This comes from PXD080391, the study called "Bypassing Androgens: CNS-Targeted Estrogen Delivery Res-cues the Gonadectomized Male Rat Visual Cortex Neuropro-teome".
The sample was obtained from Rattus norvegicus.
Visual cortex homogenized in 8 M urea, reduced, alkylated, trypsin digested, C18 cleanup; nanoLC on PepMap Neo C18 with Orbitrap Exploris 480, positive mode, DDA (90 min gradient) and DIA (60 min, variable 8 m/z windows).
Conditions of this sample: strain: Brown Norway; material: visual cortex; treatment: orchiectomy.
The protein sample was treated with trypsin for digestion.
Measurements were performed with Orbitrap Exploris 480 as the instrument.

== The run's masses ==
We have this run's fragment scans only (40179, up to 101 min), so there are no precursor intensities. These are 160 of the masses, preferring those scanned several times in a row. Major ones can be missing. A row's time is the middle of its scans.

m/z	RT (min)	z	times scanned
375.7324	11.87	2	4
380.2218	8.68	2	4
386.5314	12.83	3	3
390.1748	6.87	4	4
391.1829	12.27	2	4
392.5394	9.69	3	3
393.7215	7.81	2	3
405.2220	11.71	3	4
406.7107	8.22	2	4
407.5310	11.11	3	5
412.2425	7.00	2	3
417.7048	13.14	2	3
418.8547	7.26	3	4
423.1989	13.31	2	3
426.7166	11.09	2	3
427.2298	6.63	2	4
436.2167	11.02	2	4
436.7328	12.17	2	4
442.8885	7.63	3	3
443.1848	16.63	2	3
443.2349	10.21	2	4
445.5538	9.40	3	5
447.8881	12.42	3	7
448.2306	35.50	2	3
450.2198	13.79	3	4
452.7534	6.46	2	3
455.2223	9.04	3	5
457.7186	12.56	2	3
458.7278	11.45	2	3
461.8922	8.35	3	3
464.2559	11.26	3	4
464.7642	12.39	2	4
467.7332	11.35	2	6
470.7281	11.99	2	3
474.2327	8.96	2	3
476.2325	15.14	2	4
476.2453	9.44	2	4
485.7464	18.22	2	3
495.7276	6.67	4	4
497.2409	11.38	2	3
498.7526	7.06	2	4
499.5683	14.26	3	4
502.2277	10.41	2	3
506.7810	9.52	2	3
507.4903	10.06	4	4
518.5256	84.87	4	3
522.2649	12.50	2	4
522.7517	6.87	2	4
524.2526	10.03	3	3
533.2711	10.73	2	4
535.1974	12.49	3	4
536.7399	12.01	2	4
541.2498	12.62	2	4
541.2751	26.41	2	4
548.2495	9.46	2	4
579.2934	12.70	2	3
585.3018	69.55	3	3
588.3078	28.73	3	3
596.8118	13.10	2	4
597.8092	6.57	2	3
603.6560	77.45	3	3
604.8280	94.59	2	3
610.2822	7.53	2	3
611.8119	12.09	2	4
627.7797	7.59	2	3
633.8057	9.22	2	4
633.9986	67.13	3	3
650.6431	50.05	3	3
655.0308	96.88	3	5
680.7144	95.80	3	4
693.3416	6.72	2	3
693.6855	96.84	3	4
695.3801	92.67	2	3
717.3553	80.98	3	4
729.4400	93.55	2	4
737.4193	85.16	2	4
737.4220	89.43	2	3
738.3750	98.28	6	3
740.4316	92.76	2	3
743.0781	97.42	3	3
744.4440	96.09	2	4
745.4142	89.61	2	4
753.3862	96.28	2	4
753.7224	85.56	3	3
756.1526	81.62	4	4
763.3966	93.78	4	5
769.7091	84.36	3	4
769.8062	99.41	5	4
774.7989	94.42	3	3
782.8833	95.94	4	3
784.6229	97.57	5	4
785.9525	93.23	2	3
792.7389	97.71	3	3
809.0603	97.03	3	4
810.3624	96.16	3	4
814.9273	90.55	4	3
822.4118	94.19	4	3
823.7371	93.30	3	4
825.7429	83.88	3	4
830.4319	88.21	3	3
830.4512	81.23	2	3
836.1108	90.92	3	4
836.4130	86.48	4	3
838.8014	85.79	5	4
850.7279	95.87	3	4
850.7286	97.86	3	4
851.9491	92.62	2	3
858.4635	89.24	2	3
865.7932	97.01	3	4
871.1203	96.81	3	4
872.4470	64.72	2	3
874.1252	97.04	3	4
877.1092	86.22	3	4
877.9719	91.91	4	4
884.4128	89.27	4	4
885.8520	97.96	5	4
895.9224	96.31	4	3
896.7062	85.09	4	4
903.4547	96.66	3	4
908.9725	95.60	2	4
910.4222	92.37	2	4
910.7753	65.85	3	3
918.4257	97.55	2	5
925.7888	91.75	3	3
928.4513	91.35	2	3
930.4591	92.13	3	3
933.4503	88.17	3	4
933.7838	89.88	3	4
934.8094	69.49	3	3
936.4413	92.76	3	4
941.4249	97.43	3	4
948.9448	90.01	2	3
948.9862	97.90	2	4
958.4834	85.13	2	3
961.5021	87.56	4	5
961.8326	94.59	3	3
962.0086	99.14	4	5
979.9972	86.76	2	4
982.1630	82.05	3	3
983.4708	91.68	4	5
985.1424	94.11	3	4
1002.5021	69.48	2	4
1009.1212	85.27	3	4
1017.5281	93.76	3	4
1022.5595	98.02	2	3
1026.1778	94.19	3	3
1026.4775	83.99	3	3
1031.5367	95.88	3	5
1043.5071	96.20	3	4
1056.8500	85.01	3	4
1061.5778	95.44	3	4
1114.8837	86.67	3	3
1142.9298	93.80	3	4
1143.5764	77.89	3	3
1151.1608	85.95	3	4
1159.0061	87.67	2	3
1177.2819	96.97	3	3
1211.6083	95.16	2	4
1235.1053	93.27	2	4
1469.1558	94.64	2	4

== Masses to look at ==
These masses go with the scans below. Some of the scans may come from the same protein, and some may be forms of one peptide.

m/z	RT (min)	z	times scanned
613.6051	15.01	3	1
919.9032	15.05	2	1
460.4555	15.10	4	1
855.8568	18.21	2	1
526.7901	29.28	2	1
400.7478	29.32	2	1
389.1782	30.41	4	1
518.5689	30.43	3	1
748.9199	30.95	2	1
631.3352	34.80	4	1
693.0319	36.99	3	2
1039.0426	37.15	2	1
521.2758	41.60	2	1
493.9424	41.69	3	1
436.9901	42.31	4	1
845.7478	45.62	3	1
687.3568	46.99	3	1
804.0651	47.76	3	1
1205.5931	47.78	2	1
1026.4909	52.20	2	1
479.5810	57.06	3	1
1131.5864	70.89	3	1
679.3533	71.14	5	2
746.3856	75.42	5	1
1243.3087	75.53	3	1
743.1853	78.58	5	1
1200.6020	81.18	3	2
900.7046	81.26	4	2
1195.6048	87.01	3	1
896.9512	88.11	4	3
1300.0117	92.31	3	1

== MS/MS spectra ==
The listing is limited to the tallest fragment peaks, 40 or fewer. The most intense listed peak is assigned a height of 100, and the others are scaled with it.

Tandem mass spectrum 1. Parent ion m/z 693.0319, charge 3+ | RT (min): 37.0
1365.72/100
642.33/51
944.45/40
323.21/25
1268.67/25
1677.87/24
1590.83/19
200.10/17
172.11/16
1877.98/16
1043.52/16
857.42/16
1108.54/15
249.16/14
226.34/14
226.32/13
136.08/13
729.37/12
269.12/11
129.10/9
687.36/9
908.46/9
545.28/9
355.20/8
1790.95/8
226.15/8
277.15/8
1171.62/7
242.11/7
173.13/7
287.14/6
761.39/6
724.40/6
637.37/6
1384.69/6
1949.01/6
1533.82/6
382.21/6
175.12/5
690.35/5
Top candidate: QASISGPAPPKVSGASPGGQQR [99%]
Protein: Synapsin-1 (Syn1, P09951)
Interpreted peaks:
172.11 → a2
175.12 → y1
200.10 → b2
226.15 → int(PK)
242.11 → int(SGP)
269.12 → b3-H2O
287.14 → b3
323.21 → int(PPK)
355.20 → int(ISGP)
382.21 → b4-H2O
545.28 → y5
642.33 → y6
687.36 → p-NH3^3
729.37 → y7
857.42 → y9
944.45 → y10
1043.52 → y11
1171.62 → y12
1268.67 → y13
1365.72 → y14
1533.82 → y16
1590.83 → y17
1677.87 → y18
1790.95 → y19
1877.98 → y20
1949.01 → y21
Probably mixed in: YLAEFATGNDRK/2 at m/z 692.85, with b2 277.15, y6 690.35, y7 761.39, y8 908.46, y10 1108.54

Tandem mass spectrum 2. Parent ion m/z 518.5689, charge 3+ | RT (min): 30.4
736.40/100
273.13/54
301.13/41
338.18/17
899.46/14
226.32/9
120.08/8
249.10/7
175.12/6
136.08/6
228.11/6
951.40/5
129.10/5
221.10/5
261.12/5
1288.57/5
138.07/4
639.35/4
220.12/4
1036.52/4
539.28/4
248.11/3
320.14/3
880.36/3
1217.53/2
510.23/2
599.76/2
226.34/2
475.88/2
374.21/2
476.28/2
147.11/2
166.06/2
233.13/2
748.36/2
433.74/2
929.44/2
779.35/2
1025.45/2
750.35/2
Top candidate: QHAFSMARN[Deamidated]GDYR [95%]
Protein: Synapsin-1 (Syn1, P09951)
Interpreted peaks:
120.08 → immonium F
136.08 → immonium Y
175.12 → y1
248.11 → b2-H2O
249.10 → b2-NH3
320.14 → b3-NH3
338.18 → y2
475.88 → y12^3
510.23 → y4
599.76 → b11-H2O^2
929.44 → b8
1217.53 → y10
1288.57 → y11

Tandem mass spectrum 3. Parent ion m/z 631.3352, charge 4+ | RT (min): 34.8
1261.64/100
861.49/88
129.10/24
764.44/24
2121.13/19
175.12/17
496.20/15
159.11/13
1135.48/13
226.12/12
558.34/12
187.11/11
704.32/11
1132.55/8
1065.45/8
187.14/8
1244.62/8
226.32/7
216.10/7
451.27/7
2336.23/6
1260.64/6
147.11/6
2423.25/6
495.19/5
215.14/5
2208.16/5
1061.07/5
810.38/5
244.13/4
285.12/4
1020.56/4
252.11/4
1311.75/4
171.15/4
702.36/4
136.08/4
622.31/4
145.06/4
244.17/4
Top candidate: VSGASPGGQQRQ[Deamidated]GPPQKPPGPAGPIR [30%] / VSGASPGGQ[Deamidated]QRQGPPQKPPGPAGPIR [25%] / VSGASPGGQQ[Deamidated]RQGPPQKPPGPAGPIR [25%]
Protein: Synapsin-1 (Syn1, P09951), if the peptide is right
Interpreted peaks (best match):
145.06 → int(SG)
159.11 → a2
175.12 → y1
187.11 → b2
216.10 → int(SGA)
226.12 → b3-H2O
244.13 → b3
451.27 → int(PPQK)
764.44 → y8
861.49 → y9
1061.07 → y21^2
1311.75 → y13
2121.13 → y21
2208.16 → y22
2336.23 → y24
2423.25 → y25

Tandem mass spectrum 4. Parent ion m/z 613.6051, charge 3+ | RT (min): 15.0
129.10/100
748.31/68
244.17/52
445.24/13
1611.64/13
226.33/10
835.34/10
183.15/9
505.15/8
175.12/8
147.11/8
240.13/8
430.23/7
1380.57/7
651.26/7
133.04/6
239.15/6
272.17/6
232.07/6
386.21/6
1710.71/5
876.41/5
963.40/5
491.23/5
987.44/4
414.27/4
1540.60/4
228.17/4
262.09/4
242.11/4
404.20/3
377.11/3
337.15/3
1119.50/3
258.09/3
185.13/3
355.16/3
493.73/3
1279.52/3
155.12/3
Top candidate: KVAC[Carbamidomethyl]TC[Carbamidomethyl]DQKPC[Carbamidomethyl]SC[Carbamidomethyl]PK [99%]
Protein: Glutamate decarboxylase 2 (Gad2, Q05683)
Interpreted peaks:
129.10 → y1-H2O
133.04 → immonium C(cam)
147.11 → y1
228.17 → b2
232.07 → int(AC[Carbamidomethyl])
244.17 → y2
258.09 → int(PC[Carbamidomethyl])
262.09 → int(C[Carbamidomethyl]T)
377.11 → int(TC[Carbamidomethyl]D)
404.20 → y3
491.23 → y4
493.73 → y8-H2O^2
505.15 → int(PC[Carbamidomethyl]SC[Carbamidomethyl])
651.26 → y5
748.31 → y6
835.34 → b7
876.41 → y7
963.40 → b8
987.44 → y8-NH3
1119.50 → y9
1279.52 → y10
1380.57 → y11
1540.60 → y12
1611.64 → y13
1710.71 → y14

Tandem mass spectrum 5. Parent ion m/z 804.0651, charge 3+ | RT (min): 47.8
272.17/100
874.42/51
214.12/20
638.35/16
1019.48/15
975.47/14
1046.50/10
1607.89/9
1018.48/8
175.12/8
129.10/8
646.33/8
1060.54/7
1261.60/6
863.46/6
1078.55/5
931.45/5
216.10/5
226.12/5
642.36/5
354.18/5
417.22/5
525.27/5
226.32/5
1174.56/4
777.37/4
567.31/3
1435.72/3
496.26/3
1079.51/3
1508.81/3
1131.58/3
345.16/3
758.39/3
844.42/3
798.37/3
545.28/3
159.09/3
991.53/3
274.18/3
Top candidate: LPSPTAAPQQSASQATPMTQGQGR [99%]
Protein: Synapsin-1 (Syn1, P09951)
Interpreted peaks:
175.12 → y1
216.10 → int(QS)
226.12 → int(PQ)
354.18 → int(PQQ)
417.22 → y4
525.27 → int(PSPTAA)
545.28 → y5
567.31 → b6
638.35 → b7
646.33 → y6
777.37 → y7
863.46 → b9
874.42 → y8
975.47 → y9
991.53 → b10
1046.50 → y10
1060.54 → b11-H2O
1078.55 → b11
1131.58 → b12-H2O
1174.56 → y11
1261.60 → y12
1435.72 → b15

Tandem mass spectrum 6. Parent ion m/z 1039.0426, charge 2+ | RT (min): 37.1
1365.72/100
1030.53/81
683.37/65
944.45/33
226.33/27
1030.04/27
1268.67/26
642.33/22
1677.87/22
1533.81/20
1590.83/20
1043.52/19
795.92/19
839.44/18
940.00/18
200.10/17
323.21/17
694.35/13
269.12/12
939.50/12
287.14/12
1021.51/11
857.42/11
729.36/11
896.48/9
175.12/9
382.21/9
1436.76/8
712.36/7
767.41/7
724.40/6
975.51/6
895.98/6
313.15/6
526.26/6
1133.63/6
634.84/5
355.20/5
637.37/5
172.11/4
Same neutral mass as scan 1, in a different charge state and at about the same time. The peaks in common include that scan's y9, y10, y11, y13, y14, y16, y17 and y18.
Top candidate: QASISGPAPPKVSGASPGGQQR [99%]
Protein: Synapsin-1 (Syn1, P09951)
Interpreted peaks:
172.11 → a2
175.12 → y1
200.10 → b2
269.12 → b3-H2O
287.14 → b3
313.15 → int(SGPA)
323.21 → int(PPK)
355.20 → int(ISGP)
382.21 → b4-H2O
526.26 → b6-H2O
634.84 → y13^2
642.33 → y6
683.37 → y14^2
694.35 → b8-H2O
712.36 → b8
729.36 → y7
767.41 → y16^2
795.92 → y17^2
839.44 → y18^2
857.42 → y9
895.98 → y19^2
896.48 → y19^2 isotope
939.50 → y20^2
940.00 → y20^2 isotope
944.45 → y10
1030.04 → p-H2O^2
1030.53 → p-NH3^2
1043.52 → y11
1133.63 → b12
1268.67 → y13
1365.72 → y14
1436.76 → y15
1533.81 → y16
1590.83 → y17
1677.87 → y18

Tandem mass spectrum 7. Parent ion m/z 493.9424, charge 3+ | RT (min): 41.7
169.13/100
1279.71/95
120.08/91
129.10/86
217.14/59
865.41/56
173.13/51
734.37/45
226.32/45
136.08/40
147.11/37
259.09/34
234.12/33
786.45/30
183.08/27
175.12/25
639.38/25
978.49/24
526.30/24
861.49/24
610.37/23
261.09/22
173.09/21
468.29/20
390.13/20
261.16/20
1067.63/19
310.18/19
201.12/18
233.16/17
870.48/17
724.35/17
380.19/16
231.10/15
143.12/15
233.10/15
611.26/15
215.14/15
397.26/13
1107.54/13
Top candidate: [Gln->pyro-Glu]-QGPPQKPPGPAGPIR [60%] / TLQAKPSAPPQDVK [5%]
Protein: Synapsin-1 (Syn1, P09951), if the peptide is right
Interpreted peaks (best match):
175.12 → y1
610.37 → y6
861.49 → y9
Probably mixed in: LMEEIMSEKENK/3 at m/z 494.24, with y1 147.11, y2 261.16, y6 734.37, y7 865.41, y8 978.49, y9 1107.54

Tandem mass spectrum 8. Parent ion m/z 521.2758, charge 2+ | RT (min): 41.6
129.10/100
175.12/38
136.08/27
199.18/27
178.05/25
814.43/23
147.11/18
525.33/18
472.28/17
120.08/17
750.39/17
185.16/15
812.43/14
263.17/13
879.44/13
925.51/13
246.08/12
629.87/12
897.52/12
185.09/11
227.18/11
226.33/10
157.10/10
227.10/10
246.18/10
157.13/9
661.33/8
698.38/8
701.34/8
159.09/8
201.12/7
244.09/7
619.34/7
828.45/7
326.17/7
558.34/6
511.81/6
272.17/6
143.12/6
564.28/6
Top candidate: YKMFPEVK [99%]
Protein: Glutamate decarboxylase 2 (Gad2, Q05683)
Interpreted peaks:
120.08 → immonium F
129.10 → y1-H2O
136.08 → immonium Y
147.11 → y1
246.18 → y2
472.28 → y4
619.34 → y5
750.39 → y6

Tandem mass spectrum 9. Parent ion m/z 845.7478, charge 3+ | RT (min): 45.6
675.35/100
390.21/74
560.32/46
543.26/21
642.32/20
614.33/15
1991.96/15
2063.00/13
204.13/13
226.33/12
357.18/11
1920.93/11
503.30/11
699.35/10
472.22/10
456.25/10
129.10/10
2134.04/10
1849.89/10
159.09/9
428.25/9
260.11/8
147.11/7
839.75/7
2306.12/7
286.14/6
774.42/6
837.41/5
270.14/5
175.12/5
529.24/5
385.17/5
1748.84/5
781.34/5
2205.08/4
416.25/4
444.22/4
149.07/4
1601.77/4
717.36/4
Top candidate: QTTAAAAATFSEQVGGGSGGAGRGGAAAR [90%]
Protein: Synapsin-1 (Syn1, P09951)
Interpreted peaks:
175.12 → y1
385.17 → b4-NH3
839.75 → p-H2O^3
1601.77 → y19
1748.84 → y20
1849.89 → y21
1920.93 → y22
1991.96 → y23
2063.00 → y24
2134.04 → y25
2205.08 → y26
2306.12 → y27

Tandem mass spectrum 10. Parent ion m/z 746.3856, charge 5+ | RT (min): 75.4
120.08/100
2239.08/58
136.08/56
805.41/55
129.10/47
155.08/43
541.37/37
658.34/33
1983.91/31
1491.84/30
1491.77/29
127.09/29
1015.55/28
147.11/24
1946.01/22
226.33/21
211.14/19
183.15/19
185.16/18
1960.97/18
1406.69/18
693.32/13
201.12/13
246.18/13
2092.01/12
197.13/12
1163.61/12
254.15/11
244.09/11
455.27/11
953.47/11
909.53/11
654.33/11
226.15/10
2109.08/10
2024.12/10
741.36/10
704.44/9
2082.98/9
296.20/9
Top candidate: KLGTEEFPLIDQTFYPNHKEM[Oxidation]LSSTTYPVVVK [90%]
Protein: Synapsin-1 (Syn1, P09951)
Interpreted peaks:
120.08 → immonium F
129.10 → y1-H2O
136.08 → immonium Y
147.11 → y1
183.15 → int(PL-CO)
197.13 → int(PV)
201.12 → int(LS)
211.14 → int(PL)
244.09 → int(DQ)
246.18 → y2
296.20 → int(PVV)
541.37 → y5
658.34 → b6
704.44 → y6
805.41 → b7
1015.55 → b9
1946.01 → y17
2109.08 → y18

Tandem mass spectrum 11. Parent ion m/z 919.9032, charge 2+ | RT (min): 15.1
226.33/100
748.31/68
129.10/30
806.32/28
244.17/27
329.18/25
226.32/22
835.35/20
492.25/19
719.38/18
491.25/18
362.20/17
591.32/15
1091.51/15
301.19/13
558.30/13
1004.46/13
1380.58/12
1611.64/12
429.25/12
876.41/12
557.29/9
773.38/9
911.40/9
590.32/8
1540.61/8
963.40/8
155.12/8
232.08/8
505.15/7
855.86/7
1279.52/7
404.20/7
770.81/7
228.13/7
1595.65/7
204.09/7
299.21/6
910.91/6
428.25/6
Same neutral mass as scan 4, at another charge and at about the same time. Recurring here: scan 4's y2, y3, y6, y7, y10, y11, y12 and y13.
Top candidate: KVAC[Carbamidomethyl]TC[Carbamidomethyl]DQKPC[Carbamidomethyl]SC[Carbamidomethyl]PK [99%]
Protein: Glutamate decarboxylase 2 (Gad2, Q05683)
Interpreted peaks:
129.10 → y1-H2O
232.08 → int(AC[Carbamidomethyl])
244.17 → y2
299.21 → b3
404.20 → y3
505.15 → int(PC[Carbamidomethyl]SC[Carbamidomethyl])
748.31 → y6
770.81 → y12^2
806.32 → y13^2
835.35 → b7
855.86 → y14^2
876.41 → y7
910.91 → p-H2O^2
911.40 → p-NH3^2
963.40 → b8
1004.46 → y8
1091.51 → b9
1279.52 → y10
1380.58 → y11
1540.61 → y12
1595.65 → b13
1611.64 → y13

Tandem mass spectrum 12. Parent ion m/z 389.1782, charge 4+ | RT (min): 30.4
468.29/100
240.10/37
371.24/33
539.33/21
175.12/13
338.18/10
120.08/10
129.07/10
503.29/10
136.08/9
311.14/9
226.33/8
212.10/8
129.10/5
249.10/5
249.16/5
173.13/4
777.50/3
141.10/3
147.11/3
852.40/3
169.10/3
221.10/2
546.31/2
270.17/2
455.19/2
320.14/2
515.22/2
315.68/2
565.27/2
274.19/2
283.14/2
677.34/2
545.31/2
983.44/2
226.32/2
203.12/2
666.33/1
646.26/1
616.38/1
Top candidate: QHAFSMARN[Deamidated]GDYR [65%]
Protein: Synapsin-1 (Syn1, P09951), if the peptide is right
Interpreted peaks:
120.08 → immonium F
136.08 → immonium Y
175.12 → y1
249.10 → b2-NH3
320.14 → b3-NH3
338.18 → y2
852.40 → y7
983.44 → y8

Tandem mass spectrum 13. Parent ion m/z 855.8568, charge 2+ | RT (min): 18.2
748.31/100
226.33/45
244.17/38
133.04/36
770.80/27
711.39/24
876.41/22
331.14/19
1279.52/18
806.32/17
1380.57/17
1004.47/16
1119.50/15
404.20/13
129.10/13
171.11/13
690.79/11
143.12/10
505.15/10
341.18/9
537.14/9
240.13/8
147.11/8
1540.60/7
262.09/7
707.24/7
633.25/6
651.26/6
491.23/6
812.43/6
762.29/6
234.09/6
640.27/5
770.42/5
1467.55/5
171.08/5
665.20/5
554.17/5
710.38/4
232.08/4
Relative to scan 11, this peptide measures about 128.09 Da lighter. The peaks in common include scan 11's y6, y7, y8, y10, y11, y12, y12^2 and y13^2. Shifted by that mass: scan 11's b3 to 171.11 (b2 here), b7 to 707.24 (b6 here), b13 to 1467.55 (b12 here).
Top candidate: VAC[Carbamidomethyl]TC[Carbamidomethyl]DQKPC[Carbamidomethyl]SC[Carbamidomethyl]PK [99%]
Protein: Glutamate decarboxylase 2 (Gad2, Q05683)
Interpreted peaks:
129.10 → y1-H2O
133.04 → immonium C(cam)
143.12 → a2
147.11 → y1
171.11 → b2
232.08 → int(AC[Carbamidomethyl])
234.09 → int(C[Carbamidomethyl]T-CO)
244.17 → y2
262.09 → int(C[Carbamidomethyl]T)
331.14 → b3
404.20 → y3
491.23 → y4
505.15 → int(PC[Carbamidomethyl]SC[Carbamidomethyl])
537.14 → int(C[Carbamidomethyl]TC[Carbamidomethyl]D)
633.25 → y5-H2O
640.27 → y10^2
651.26 → y5
690.79 → y11^2
707.24 → b6
748.31 → y6
762.29 → y12-NH3^2
770.80 → y12^2
806.32 → y13^2
876.41 → y7
1004.47 → y8
1119.50 → y9
1279.52 → y10
1380.57 → y11
1467.55 → b12
1540.60 → y12

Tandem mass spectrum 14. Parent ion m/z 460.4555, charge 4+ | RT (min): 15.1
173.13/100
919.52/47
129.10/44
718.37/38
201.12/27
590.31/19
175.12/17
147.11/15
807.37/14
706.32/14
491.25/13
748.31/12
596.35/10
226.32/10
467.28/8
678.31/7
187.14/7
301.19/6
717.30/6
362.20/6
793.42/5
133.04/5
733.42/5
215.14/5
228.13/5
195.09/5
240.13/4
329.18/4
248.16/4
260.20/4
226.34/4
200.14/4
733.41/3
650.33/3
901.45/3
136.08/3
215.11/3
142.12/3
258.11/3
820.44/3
Top candidate: KVAC[Carbamidomethyl]TC[Carbamidomethyl]DQKPC[Carbamidomethyl]SC[Carbamidomethyl]PK [60%]
Protein: Glutamate decarboxylase 2 (Gad2, Q05683), if the peptide is right
Interpreted peaks:
129.10 → y1-H2O
133.04 → immonium C(cam)
147.11 → y1
748.31 → y6

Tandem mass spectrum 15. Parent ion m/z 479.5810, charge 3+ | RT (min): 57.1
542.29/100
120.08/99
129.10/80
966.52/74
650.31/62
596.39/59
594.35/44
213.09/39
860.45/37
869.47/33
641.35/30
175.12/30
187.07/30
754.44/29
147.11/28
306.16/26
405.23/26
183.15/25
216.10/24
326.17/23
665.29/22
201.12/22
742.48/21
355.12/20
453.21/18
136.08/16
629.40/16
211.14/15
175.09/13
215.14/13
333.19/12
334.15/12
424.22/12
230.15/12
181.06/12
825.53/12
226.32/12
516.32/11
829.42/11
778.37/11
Top candidate: QGEGVPDLVHVMR [99%]
Protein: Protein phosphatase 1A (Ppm1a, P20650)
Interpreted peaks:
175.12 → y1
306.16 → y2
326.17 → int(PDL)
355.12 → b4-NH3
405.23 → y3
453.21 → b5-H2O
542.29 → y4
641.35 → y5
665.29 → b7-H2O
754.44 → y6
778.37 → b8-H2O
869.47 → y7
966.52 → y8

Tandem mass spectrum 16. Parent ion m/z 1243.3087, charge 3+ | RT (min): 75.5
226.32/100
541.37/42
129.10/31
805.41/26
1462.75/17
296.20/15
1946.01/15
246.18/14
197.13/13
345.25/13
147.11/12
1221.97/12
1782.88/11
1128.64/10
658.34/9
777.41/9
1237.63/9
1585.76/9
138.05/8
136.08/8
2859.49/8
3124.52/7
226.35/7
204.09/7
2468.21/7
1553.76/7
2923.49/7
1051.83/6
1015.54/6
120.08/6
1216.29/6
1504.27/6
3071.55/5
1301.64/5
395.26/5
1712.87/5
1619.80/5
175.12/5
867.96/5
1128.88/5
Same neutral mass as scan 10, at another charge and at about the same time. The peaks in common include scan 10's b6, b7, b9, y1, y2, y5 and y17.
Top candidate: KLGTEEFPLIDQTFYPNHKEM[Oxidation]LSSTTYPVVVK [90%]
Protein: Synapsin-1 (Syn1, P09951)
Interpreted peaks:
120.08 → immonium F
129.10 → y1-H2O
136.08 → immonium Y
147.11 → y1
197.13 → int(PV)
246.18 → y2
296.20 → int(PVV)
345.25 → y3
395.26 → int(PVVV)
541.37 → y5
658.34 → b6
777.41 → a7
805.41 → b7
867.96 → y15^2
1015.54 → b9
1221.97 → p-CH4SO^3
1237.63 → p-NH3^3
1585.76 → b27-NH3^2
1782.88 → b15
1946.01 → y17
2468.21 → y21-NH3
2859.49 → y25-CH4SO
2923.49 → y25

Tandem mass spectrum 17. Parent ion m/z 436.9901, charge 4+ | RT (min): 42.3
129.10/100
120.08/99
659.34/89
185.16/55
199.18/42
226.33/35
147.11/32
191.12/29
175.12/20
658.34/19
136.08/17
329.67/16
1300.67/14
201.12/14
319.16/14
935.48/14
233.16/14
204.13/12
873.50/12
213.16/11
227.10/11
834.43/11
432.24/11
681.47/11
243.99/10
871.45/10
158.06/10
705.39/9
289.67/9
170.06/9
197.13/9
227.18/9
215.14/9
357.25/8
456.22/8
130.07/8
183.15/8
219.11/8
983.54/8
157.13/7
Top candidate: LIAFTSEHSHFSLKK [90%]
Protein: Glutamate decarboxylase 2 (Gad2, Q05683)
Interpreted peaks:
120.08 → immonium F
129.10 → y1-H2O
147.11 → y1
199.18 → a2
227.18 → b2
983.54 → y8
1300.67 → y11

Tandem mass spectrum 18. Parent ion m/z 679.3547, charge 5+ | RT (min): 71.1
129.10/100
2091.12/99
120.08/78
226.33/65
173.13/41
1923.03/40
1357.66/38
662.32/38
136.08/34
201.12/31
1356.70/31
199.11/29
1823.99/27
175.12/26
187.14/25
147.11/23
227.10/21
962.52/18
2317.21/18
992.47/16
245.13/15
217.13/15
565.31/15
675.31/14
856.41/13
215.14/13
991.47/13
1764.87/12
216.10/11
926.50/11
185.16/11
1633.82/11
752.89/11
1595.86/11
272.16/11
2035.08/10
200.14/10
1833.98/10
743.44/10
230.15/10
Top candidate: SQSLTNAFNLPEPAPPRPSLSQDEVKAETIR [60%]
Protein: Synapsin-1 (Syn1, P09951), if the peptide is right
Interpreted peaks:
120.08 → immonium F
175.12 → y1
216.10 → b2
1923.03 → y17
2091.12 → y19
2317.21 → y21

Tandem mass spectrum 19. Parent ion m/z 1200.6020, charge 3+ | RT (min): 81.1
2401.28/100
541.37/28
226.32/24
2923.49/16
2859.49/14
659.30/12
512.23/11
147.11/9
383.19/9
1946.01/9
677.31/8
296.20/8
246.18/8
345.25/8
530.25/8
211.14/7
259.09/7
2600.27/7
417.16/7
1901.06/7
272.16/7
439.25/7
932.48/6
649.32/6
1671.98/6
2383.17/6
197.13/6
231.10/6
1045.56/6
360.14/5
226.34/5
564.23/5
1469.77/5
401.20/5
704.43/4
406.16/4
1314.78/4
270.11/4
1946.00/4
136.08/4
Relative to scan 10, the neutral mass is about 128.11 Da lighter. The peaks in common include that scan's y1, y2, y5, y6 and y17. Moved by the same mass: that scan's b6 to 530.25 (b5 here), b7 to 677.31 (b6 here).
Top candidate: LGTEEFPLIDQTFYPNHKEM[Oxidation]LSSTTYPVVVK [90%]
Protein: Synapsin-1 (Syn1, P09951)
Interpreted peaks:
136.08 → immonium Y
147.11 → y1
246.18 → y2
272.16 → b3
296.20 → int(PVV)
345.25 → y3
360.14 → int(TEE)
383.19 → b4-H2O
401.20 → b4
406.16 → int(EEF)
417.16 → int(GTEE)
439.25 → int(PLID)
512.23 → b5-H2O
530.25 → b5
541.37 → y5
649.32 → a6
659.30 → b6-H2O
677.31 → b6
704.43 → y6
1946.01 → y17
2600.27 → y22
2859.49 → y25-CH4SO
2923.49 → y25

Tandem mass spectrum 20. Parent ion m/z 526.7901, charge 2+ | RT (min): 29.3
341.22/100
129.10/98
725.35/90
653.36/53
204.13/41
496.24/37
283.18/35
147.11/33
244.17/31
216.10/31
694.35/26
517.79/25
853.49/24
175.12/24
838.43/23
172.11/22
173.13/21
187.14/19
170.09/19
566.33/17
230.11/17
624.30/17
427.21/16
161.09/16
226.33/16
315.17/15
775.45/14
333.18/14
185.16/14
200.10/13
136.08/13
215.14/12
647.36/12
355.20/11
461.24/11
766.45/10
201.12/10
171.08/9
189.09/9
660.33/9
Compared with scan 6, the neutral mass is about 1024.50 Da lighter. Recurring here: that scan's b2. Moved by the same mass: scan 6's y13 to 244.17 (y2 here), y14 to 341.22 (y3 here), y17 to 566.33 (y6 here), y18 to 653.36 (y7 here).
Top candidate: QASISGPAPPK [99%]
Protein: Synapsin-1 (Syn1, P09951)
Interpreted peaks:
129.10 → y1-H2O
147.11 → y1
172.11 → a2
200.10 → b2
244.17 → y2
341.22 → y3
355.20 → int(ISGP)
517.79 → p-H2O^2
566.33 → y6
624.30 → b7-NH3
653.36 → y7
694.35 → b8-H2O
766.45 → y8

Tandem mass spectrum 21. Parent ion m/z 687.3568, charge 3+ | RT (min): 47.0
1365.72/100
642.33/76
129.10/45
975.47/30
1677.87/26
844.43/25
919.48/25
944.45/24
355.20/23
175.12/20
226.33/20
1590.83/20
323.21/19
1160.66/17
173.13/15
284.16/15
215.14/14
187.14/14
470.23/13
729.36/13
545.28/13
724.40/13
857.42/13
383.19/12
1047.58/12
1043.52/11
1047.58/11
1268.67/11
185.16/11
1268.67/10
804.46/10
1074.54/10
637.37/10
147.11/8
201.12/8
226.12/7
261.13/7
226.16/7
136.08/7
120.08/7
Compared with scan 6, this peptide measures about 17.02 Da lighter. Recurring here: scan 6's y7, y9, y10, y11, y13, y14, y17 and y18.
Top candidate: [Gln->pyro-Glu]-QASISGPAPPKVSGASPGGQQR [99%]
Protein: Synapsin-1 (Syn1, P09951)
Interpreted peaks:
173.13 → int(SI-CO)
175.12 → y1
201.12 → int(SI)
226.12 → int(GPA)
226.16 → int(PK)
323.21 → int(PPK)
355.20 → a4
383.19 → b4
470.23 → b5
545.28 → y5
642.33 → y6
729.36 → y7
857.42 → y9
944.45 → y10
1043.52 → y11
1268.67 → y13
1365.72 → y14
1590.83 → y17
1677.87 → y18
Probably mixed in: TLLKDTTVTGLGR/2 at m/z 687.90, with b2 215.14, y8 804.46, y9 919.48, y10 1047.58, y11 1160.66

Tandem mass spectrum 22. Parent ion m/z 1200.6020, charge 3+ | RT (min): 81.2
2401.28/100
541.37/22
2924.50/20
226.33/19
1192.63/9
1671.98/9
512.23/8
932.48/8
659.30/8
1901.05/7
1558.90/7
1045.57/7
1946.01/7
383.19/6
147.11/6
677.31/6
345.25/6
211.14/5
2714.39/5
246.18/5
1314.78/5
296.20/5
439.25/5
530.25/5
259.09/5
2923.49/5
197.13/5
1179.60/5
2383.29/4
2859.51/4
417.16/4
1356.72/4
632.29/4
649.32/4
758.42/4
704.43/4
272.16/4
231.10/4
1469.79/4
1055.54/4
Same precursor as scan 19 and at about the same time. Shared peaks include scan 19's b6, y1, y2, y3, y5, y6, y17 and y25.
Top candidate: LGTEEFPLIDQTFYPNHKEM[Oxidation]LSSTTYPVVVK [90%]
Protein: Synapsin-1 (Syn1, P09951)
Interpreted peaks:
147.11 → y1
246.18 → y2
272.16 → b3
296.20 → int(PVV)
345.25 → y3
383.19 → b4-H2O
417.16 → int(GTEE)
439.25 → int(PLID)
512.23 → b5-H2O
530.25 → b5
541.37 → y5
649.32 → a6
659.30 → b6-H2O
677.31 → b6
704.43 → y6
1946.01 → y17
2859.51 → y25-CH4SO
2923.49 → y25

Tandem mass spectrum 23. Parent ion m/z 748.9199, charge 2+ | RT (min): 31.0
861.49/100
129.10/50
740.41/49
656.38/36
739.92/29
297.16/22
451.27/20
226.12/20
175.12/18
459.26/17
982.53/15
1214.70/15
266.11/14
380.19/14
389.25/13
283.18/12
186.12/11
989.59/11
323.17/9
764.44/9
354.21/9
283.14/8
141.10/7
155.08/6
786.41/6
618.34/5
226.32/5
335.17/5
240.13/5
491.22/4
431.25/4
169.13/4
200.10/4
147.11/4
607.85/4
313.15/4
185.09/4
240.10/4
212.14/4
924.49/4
Top candidate: QGPPQKPPGPAGPIR [99%]
Protein: Synapsin-1 (Syn1, P09951)
Interpreted peaks:
155.08 → int(GP)
175.12 → y1
226.12 → int(PQ)
266.11 → b3-NH3
283.14 → b3
323.17 → int(PPQ)
354.21 → int(PQK)
380.19 → b4
431.25 → y9^2
451.27 → int(PPQK)
491.22 → b5-NH3
607.85 → y12^2
618.34 → b6-H2O
656.38 → y13^2
739.92 → p-H2O^2
740.41 → p-NH3^2
764.44 → y8
861.49 → y9
989.59 → y10
1214.70 → y12

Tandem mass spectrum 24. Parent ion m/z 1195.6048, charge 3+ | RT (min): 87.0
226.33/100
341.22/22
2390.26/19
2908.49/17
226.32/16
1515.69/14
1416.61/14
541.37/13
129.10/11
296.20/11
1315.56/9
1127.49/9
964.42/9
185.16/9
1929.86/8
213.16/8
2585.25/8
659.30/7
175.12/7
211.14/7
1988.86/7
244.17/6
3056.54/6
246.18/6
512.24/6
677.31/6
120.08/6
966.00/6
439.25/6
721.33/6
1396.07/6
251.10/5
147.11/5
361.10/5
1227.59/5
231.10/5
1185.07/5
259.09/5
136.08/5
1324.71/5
Against scan 19, the neutral mass is about 14.99 Da lighter. The peaks in common include scan 19's b6, y1, y2 and y5. Shifted by that mass: that scan's y22 to 2585.25, y25 to 2908.49.
Top candidate: LGTEEFPLIDQTFYPN[Deamidated]HKEMLSSTTYPVVVK [50%]
Protein: Synapsin-1 (Syn1, P09951), if the peptide is right
Interpreted peaks:
120.08 → immonium F
129.10 → y1-H2O
136.08 → immonium Y
147.11 → y1
244.17 → a3
246.18 → y2
296.20 → int(PVV)
439.25 → int(PLID)
512.24 → b5-H2O
541.37 → y5
659.30 → b6-H2O
677.31 → b6
966.00 → y17^2
1324.71 → y12
2585.25 → y22
2908.49 → y25

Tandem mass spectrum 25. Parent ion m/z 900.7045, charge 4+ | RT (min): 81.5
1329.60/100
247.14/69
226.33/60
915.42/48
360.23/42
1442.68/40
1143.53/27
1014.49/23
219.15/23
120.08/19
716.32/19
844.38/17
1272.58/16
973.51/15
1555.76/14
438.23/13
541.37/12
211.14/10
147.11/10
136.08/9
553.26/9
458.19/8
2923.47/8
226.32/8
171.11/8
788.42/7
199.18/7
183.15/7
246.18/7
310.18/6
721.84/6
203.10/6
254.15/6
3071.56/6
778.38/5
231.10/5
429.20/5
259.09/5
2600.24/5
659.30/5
Same neutral mass as scan 19, in a different charge state and at about the same time. Shared peaks include scan 19's y1, y2, y5 and y25.
Top candidate: LGTEEFPLIDQTFYPNHKEM[Oxidation]LSSTTYPVVVK [60%]
Protein: Synapsin-1 (Syn1, P09951), if the peptide is right
Interpreted peaks:
120.08 → immonium F
136.08 → immonium Y
147.11 → y1
171.11 → b2
246.18 → y2
254.15 → b3-H2O
541.37 → y5
659.30 → b6-H2O
973.51 → y17^2
2923.47 → y25

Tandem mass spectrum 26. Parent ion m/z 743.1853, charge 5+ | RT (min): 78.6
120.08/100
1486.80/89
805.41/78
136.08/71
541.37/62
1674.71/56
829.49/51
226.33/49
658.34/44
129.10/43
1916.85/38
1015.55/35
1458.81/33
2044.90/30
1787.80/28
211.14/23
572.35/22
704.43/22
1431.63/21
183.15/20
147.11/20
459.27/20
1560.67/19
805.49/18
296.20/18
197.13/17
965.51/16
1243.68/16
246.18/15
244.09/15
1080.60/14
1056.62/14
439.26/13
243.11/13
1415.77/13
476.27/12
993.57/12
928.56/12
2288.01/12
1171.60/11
Relative to scan 10, the neutral mass is about 16.00 Da lighter. The peaks in common include scan 10's b6, b7, b9, y1, y2, y5 and y6.
Top candidate: KLGTEEFPLIDQTFYPNHKEMLSSTTYPVVVK [90%]
Protein: Synapsin-1 (Syn1, P09951)
Interpreted peaks:
120.08 → immonium F
129.10 → y1-H2O
136.08 → immonium Y
147.11 → y1
183.15 → int(PL-CO)
197.13 → int(PV)
211.14 → int(PL)
244.09 → int(DQ)
246.18 → y2
296.20 → int(PVV)
439.26 → int(PLID)
541.37 → y5
658.34 → b6
704.43 → y6
805.41 → b7
805.49 → y7
965.51 → y17^2
1015.55 → b9
1080.60 → y10
Probably mixed in: RVTNDARENEMDENLEQVSGIIGNLR/4 at m/z 743.87, with y4 459.27, y5 572.35, y8 829.49, y9 928.56, y10 1056.62, b12 1431.63, b13 1560.67, b14 1674.71, b15 1787.80, b16 1916.85, b17 2044.90, b20 2288.01

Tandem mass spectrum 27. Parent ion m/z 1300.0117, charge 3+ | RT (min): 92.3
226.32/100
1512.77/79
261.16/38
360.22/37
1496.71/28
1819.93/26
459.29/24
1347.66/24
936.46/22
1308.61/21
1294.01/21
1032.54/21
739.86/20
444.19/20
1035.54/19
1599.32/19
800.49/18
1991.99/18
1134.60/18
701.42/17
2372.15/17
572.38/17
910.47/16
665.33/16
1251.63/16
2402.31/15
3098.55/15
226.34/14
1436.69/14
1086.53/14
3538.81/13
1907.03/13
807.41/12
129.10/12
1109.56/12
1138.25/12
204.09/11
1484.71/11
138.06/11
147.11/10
Top candidate: DGRDHIIEVVGSSMPLIGDHQDEDKQLIVELVVNK [90%]
Protein: Synapsin-1 (Syn1, P09951)
Interpreted peaks:
129.10 → y1-H2O
147.11 → y1
261.16 → y2
360.22 → y3
444.19 → b4
459.29 → y4
572.38 → y5
701.42 → y6
739.86 → b14-H2O^2
800.49 → y7
807.41 → b7
910.47 → b17^2
936.46 → b8
1035.54 → b9
1134.60 → b10
1294.01 → p-H2O^3
1308.61 → b24^2
1347.66 → b13-H2O
1436.69 → b26^2
1484.71 → b27-NH3^2
1496.71 → b14
1599.32 → b29^2
1819.93 → b17
1907.03 → y16
1991.99 → b19
2372.15 → b22
2402.31 → y21
3098.55 → b28
3538.81 → b32

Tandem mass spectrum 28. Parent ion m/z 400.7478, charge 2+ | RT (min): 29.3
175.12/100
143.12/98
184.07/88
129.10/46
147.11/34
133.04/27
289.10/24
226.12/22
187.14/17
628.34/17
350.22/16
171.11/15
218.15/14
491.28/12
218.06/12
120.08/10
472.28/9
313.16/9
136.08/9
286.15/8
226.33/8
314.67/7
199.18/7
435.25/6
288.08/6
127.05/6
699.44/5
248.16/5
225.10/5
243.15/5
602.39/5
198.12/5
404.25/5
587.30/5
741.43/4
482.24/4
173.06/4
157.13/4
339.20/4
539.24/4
Top candidate: TPQILTK [90%]
Protein: Damage-control phosphatase ARMT1 (Armt1, Q6AYT5)
Interpreted peaks:
129.10 → y1-H2O
147.11 → y1
171.11 → a2
248.16 → y2
350.22 → y6^2
602.39 → y5
699.44 → y6
Probably mixed in: GLC[Carbamidomethyl]GAIHSSVAK/3 at m/z 400.54, with y2 218.15, y4 404.25, y5 491.28, y6 628.34, y7 741.43

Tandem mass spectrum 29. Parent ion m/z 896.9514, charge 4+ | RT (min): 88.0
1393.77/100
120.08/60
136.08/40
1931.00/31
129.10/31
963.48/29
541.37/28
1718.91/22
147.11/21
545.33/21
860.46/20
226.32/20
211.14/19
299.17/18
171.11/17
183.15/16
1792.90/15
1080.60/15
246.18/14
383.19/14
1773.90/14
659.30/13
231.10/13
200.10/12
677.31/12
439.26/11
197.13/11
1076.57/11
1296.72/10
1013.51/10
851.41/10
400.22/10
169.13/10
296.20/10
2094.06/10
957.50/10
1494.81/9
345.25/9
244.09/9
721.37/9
Against scan 19, the neutral mass is about 15.01 Da lighter. The peaks in common include scan 19's b6, y1, y2, y3 and y5. Moved by the same mass: that scan's y17 to 1931.00.
Top candidate: LGTEEFPLIDQTFYPN[Deamidated]HKEMLSSTTYPVVVK [75%]
Protein: Synapsin-1 (Syn1, P09951), if the peptide is right
Interpreted peaks:
120.08 → immonium F
129.10 → y1-H2O
136.08 → immonium Y
147.11 → y1
169.13 → int(PV-CO)
171.11 → b2
183.15 → int(PL-CO)
197.13 → int(PV)
211.14 → int(PL)
231.10 → int(TE)
244.09 → int(DQ)
246.18 → y2
296.20 → int(PVV)
345.25 → y3
383.19 → b4-H2O
439.26 → int(PLID)
541.37 → y5
659.30 → b6-H2O
677.31 → b6
1080.60 → y10
1718.91 → y15
1792.90 → p^2
1931.00 → y17
2094.06 → y18

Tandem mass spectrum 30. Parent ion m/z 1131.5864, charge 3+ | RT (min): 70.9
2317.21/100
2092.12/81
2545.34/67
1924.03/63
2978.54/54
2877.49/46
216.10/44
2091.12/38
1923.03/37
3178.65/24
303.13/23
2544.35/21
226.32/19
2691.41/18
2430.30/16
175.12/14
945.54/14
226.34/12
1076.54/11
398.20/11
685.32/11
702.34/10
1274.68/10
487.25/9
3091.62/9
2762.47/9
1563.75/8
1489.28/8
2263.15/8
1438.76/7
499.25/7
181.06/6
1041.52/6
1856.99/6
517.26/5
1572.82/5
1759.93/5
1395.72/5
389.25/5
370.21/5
Top candidate: SQSLTNAFNLPEPAPPRPSLSQDEVKAETIR [99%]
Protein: Synapsin-1 (Syn1, P09951)
Interpreted peaks:
175.12 → y1
216.10 → b2
303.13 → b3
389.25 → y3
398.20 → b4-H2O
499.25 → b5-H2O
517.26 → b5
685.32 → b7-NH3
702.34 → b7
945.54 → y8
1076.54 → b10
1438.76 → y26^2
1489.28 → y27^2
1572.82 → y14
1923.03 → y17
1924.03 → y17 isotope
2091.12 → y19
2092.12 → y19 isotope
2317.21 → y21
2430.30 → y22
2544.35 → y23
2691.41 → y24
2762.47 → y25

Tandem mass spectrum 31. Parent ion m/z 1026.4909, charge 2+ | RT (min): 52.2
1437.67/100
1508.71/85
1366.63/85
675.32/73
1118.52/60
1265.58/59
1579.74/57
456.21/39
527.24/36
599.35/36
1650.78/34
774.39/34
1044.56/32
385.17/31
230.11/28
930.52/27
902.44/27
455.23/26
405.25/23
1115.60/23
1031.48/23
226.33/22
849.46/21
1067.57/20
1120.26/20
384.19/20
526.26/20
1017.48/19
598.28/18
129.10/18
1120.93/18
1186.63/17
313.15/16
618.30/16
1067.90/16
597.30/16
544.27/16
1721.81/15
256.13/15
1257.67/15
Compared with scan 9, the neutral mass is about 483.25 Da lighter. Moved by the same mass: scan 9's y19 to 1118.52 (y13 here), y20 to 1265.58 (y14 here), y21 to 1366.63 (y15 here), y22 to 1437.67 (y16 here), y23 to 1508.71 (y17 here).
Top candidate: QTTAAAAATFSEQVGGGSGGAGR [99%]
Protein: Synapsin-1 (Syn1, P09951)
Interpreted peaks:
230.11 → b2
313.15 → b3-H2O
384.19 → b4-H2O
385.17 → b4-NH3
455.23 → b5-H2O
456.21 → b5-NH3
526.26 → b6-H2O
527.24 → b6-NH3
544.27 → b6
597.30 → b7-H2O
598.28 → b7-NH3
618.30 → y8
675.32 → y9
774.39 → y10
902.44 → y11
1017.48 → p-H2O^2
1031.48 → y12
1118.52 → y13
1265.58 → y14
1366.63 → y15
1437.67 → y16
1508.71 → y17
1579.74 → y18
1650.78 → y19
1721.81 → y20

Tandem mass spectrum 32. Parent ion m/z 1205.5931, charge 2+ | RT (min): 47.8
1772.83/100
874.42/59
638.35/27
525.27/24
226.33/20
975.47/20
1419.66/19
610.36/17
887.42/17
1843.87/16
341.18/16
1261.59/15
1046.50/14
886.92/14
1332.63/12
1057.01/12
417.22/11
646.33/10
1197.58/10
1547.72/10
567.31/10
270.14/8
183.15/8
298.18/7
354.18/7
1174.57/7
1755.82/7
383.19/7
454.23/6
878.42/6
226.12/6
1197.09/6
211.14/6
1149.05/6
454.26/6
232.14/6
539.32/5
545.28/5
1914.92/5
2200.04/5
The same neutral mass as scan 5, at another charge and at about the same time. Shared peaks include scan 5's y4, y5, y6, y8, y9, y10, y11 and y12.
Top candidate: LPSPTAAPQQSASQATPMTQGQGR [99%]
Protein: Synapsin-1 (Syn1, P09951)
Interpreted peaks:
183.15 → a2
211.14 → b2
226.12 → int(PQ)
232.14 → y2
270.14 → int(PTA)
298.18 → b3
341.18 → int(PTAA)
354.18 → int(PQQ)
383.19 → int(PSPT)
417.22 → y4
454.23 → int(PSPTA)
525.27 → int(PSPTAA)
539.32 → a6
545.28 → y5
567.31 → b6
610.36 → a7
638.35 → b7
646.33 → y6
874.42 → y8
886.92 → y17^2
887.42 → y17^2 isotope
975.47 → y9
1046.50 → y10
1057.01 → y21^2
1149.05 → y23^2
1174.57 → y11
1261.59 → y12
1332.63 → y13
1419.66 → y14
1547.72 → y15
1755.82 → y17-NH3
1772.83 → y17
1843.87 → y18
1914.92 → y19
2200.04 → y22

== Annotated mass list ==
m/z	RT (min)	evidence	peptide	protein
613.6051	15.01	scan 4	KVAC[Carbamidomethyl]TC[Carbamidomethyl]DQKPC[Carbamidomethyl]SC[Carbamidomethyl]PK	Gad2
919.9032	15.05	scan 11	KVAC[Carbamidomethyl]TC[Carbamidomethyl]DQKPC[Carbamidomethyl]SC[Carbamidomethyl]PK	Gad2
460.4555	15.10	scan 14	KVAC[Carbamidomethyl]TC[Carbamidomethyl]DQKPC[Carbamidomethyl]SC[Carbamidomethyl]PK (uncertain)	Gad2, if the peptide is right
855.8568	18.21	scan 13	VAC[Carbamidomethyl]TC[Carbamidomethyl]DQKPC[Carbamidomethyl]SC[Carbamidomethyl]PK	Gad2
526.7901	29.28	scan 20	QASISGPAPPK	Syn1
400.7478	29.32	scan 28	TPQILTK	Armt1
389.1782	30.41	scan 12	QHAFSMARN[Deamidated]GDYR (uncertain)	Syn1, if the peptide is right
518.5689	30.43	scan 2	QHAFSMARN[Deamidated]GDYR	Syn1
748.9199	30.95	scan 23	QGPPQKPPGPAGPIR	Syn1
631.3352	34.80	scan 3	VSGASPGGQQRQ[Deamidated]GPPQKPPGPAGPIR (only a guess)	Syn1, if the peptide is right
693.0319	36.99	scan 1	QASISGPAPPKVSGASPGGQQR	Syn1
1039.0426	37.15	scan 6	QASISGPAPPKVSGASPGGQQR	Syn1
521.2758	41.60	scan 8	YKMFPEVK	Gad2
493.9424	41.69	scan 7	[Gln->pyro-Glu]-QGPPQKPPGPAGPIR (uncertain)	Syn1, if the peptide is right
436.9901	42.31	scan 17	LIAFTSEHSHFSLKK	Gad2
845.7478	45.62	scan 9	QTTAAAAATFSEQVGGGSGGAGRGGAAAR	Syn1
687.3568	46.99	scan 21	[Gln->pyro-Glu]-QASISGPAPPKVSGASPGGQQR	Syn1
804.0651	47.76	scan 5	LPSPTAAPQQSASQATPMTQGQGR	Syn1
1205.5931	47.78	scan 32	LPSPTAAPQQSASQATPMTQGQGR	Syn1
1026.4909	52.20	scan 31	QTTAAAAATFSEQVGGGSGGAGR	Syn1
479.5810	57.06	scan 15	QGEGVPDLVHVMR	Ppm1a
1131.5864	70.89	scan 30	SQSLTNAFNLPEPAPPRPSLSQDEVKAETIR	Syn1
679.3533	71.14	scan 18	SQSLTNAFNLPEPAPPRPSLSQDEVKAETIR (uncertain)	Syn1, if the peptide is right
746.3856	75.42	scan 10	KLGTEEFPLIDQTFYPNHKEM[Oxidation]LSSTTYPVVVK	Syn1
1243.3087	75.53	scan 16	KLGTEEFPLIDQTFYPNHKEM[Oxidation]LSSTTYPVVVK	Syn1
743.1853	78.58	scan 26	KLGTEEFPLIDQTFYPNHKEMLSSTTYPVVVK	Syn1
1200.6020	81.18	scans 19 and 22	LGTEEFPLIDQTFYPNHKEM[Oxidation]LSSTTYPVVVK	Syn1
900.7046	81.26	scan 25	LGTEEFPLIDQTFYPNHKEM[Oxidation]LSSTTYPVVVK (uncertain)	Syn1, if the peptide is right
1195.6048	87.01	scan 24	LGTEEFPLIDQTFYPN[Deamidated]HKEMLSSTTYPVVVK (uncertain)	Syn1, if the peptide is right
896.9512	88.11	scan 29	LGTEEFPLIDQTFYPN[Deamidated]HKEMLSSTTYPVVVK (uncertain)	Syn1, if the peptide is right
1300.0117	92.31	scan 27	DGRDHIIEVVGSSMPLIGDHQDEDKQLIVELVVNK	Syn1

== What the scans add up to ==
- Scans 1, 2, 5, 6, 9, 10, 16, 19, 20, 21, 22, 23, 26, 27, 30, 31 and 32: 11 peptides of Synapsin-1 (Syn1, P09951). These scans cover residues 86-114, 187-199, 238-269, 379-413, 506-529, 564-600 and 662-692 of its 704 residues. Scans 3, 7, 12, 18, 24, 25 and 29 may belong here too.
- Scans 4, 8, 11, 13 and 17: 4 peptides of Glutamate decarboxylase 2 (Gad2, Q05683). These scans cover residues 70-84, 256-263 and 273-287 of its 585 residues. Scan 14 may belong here too.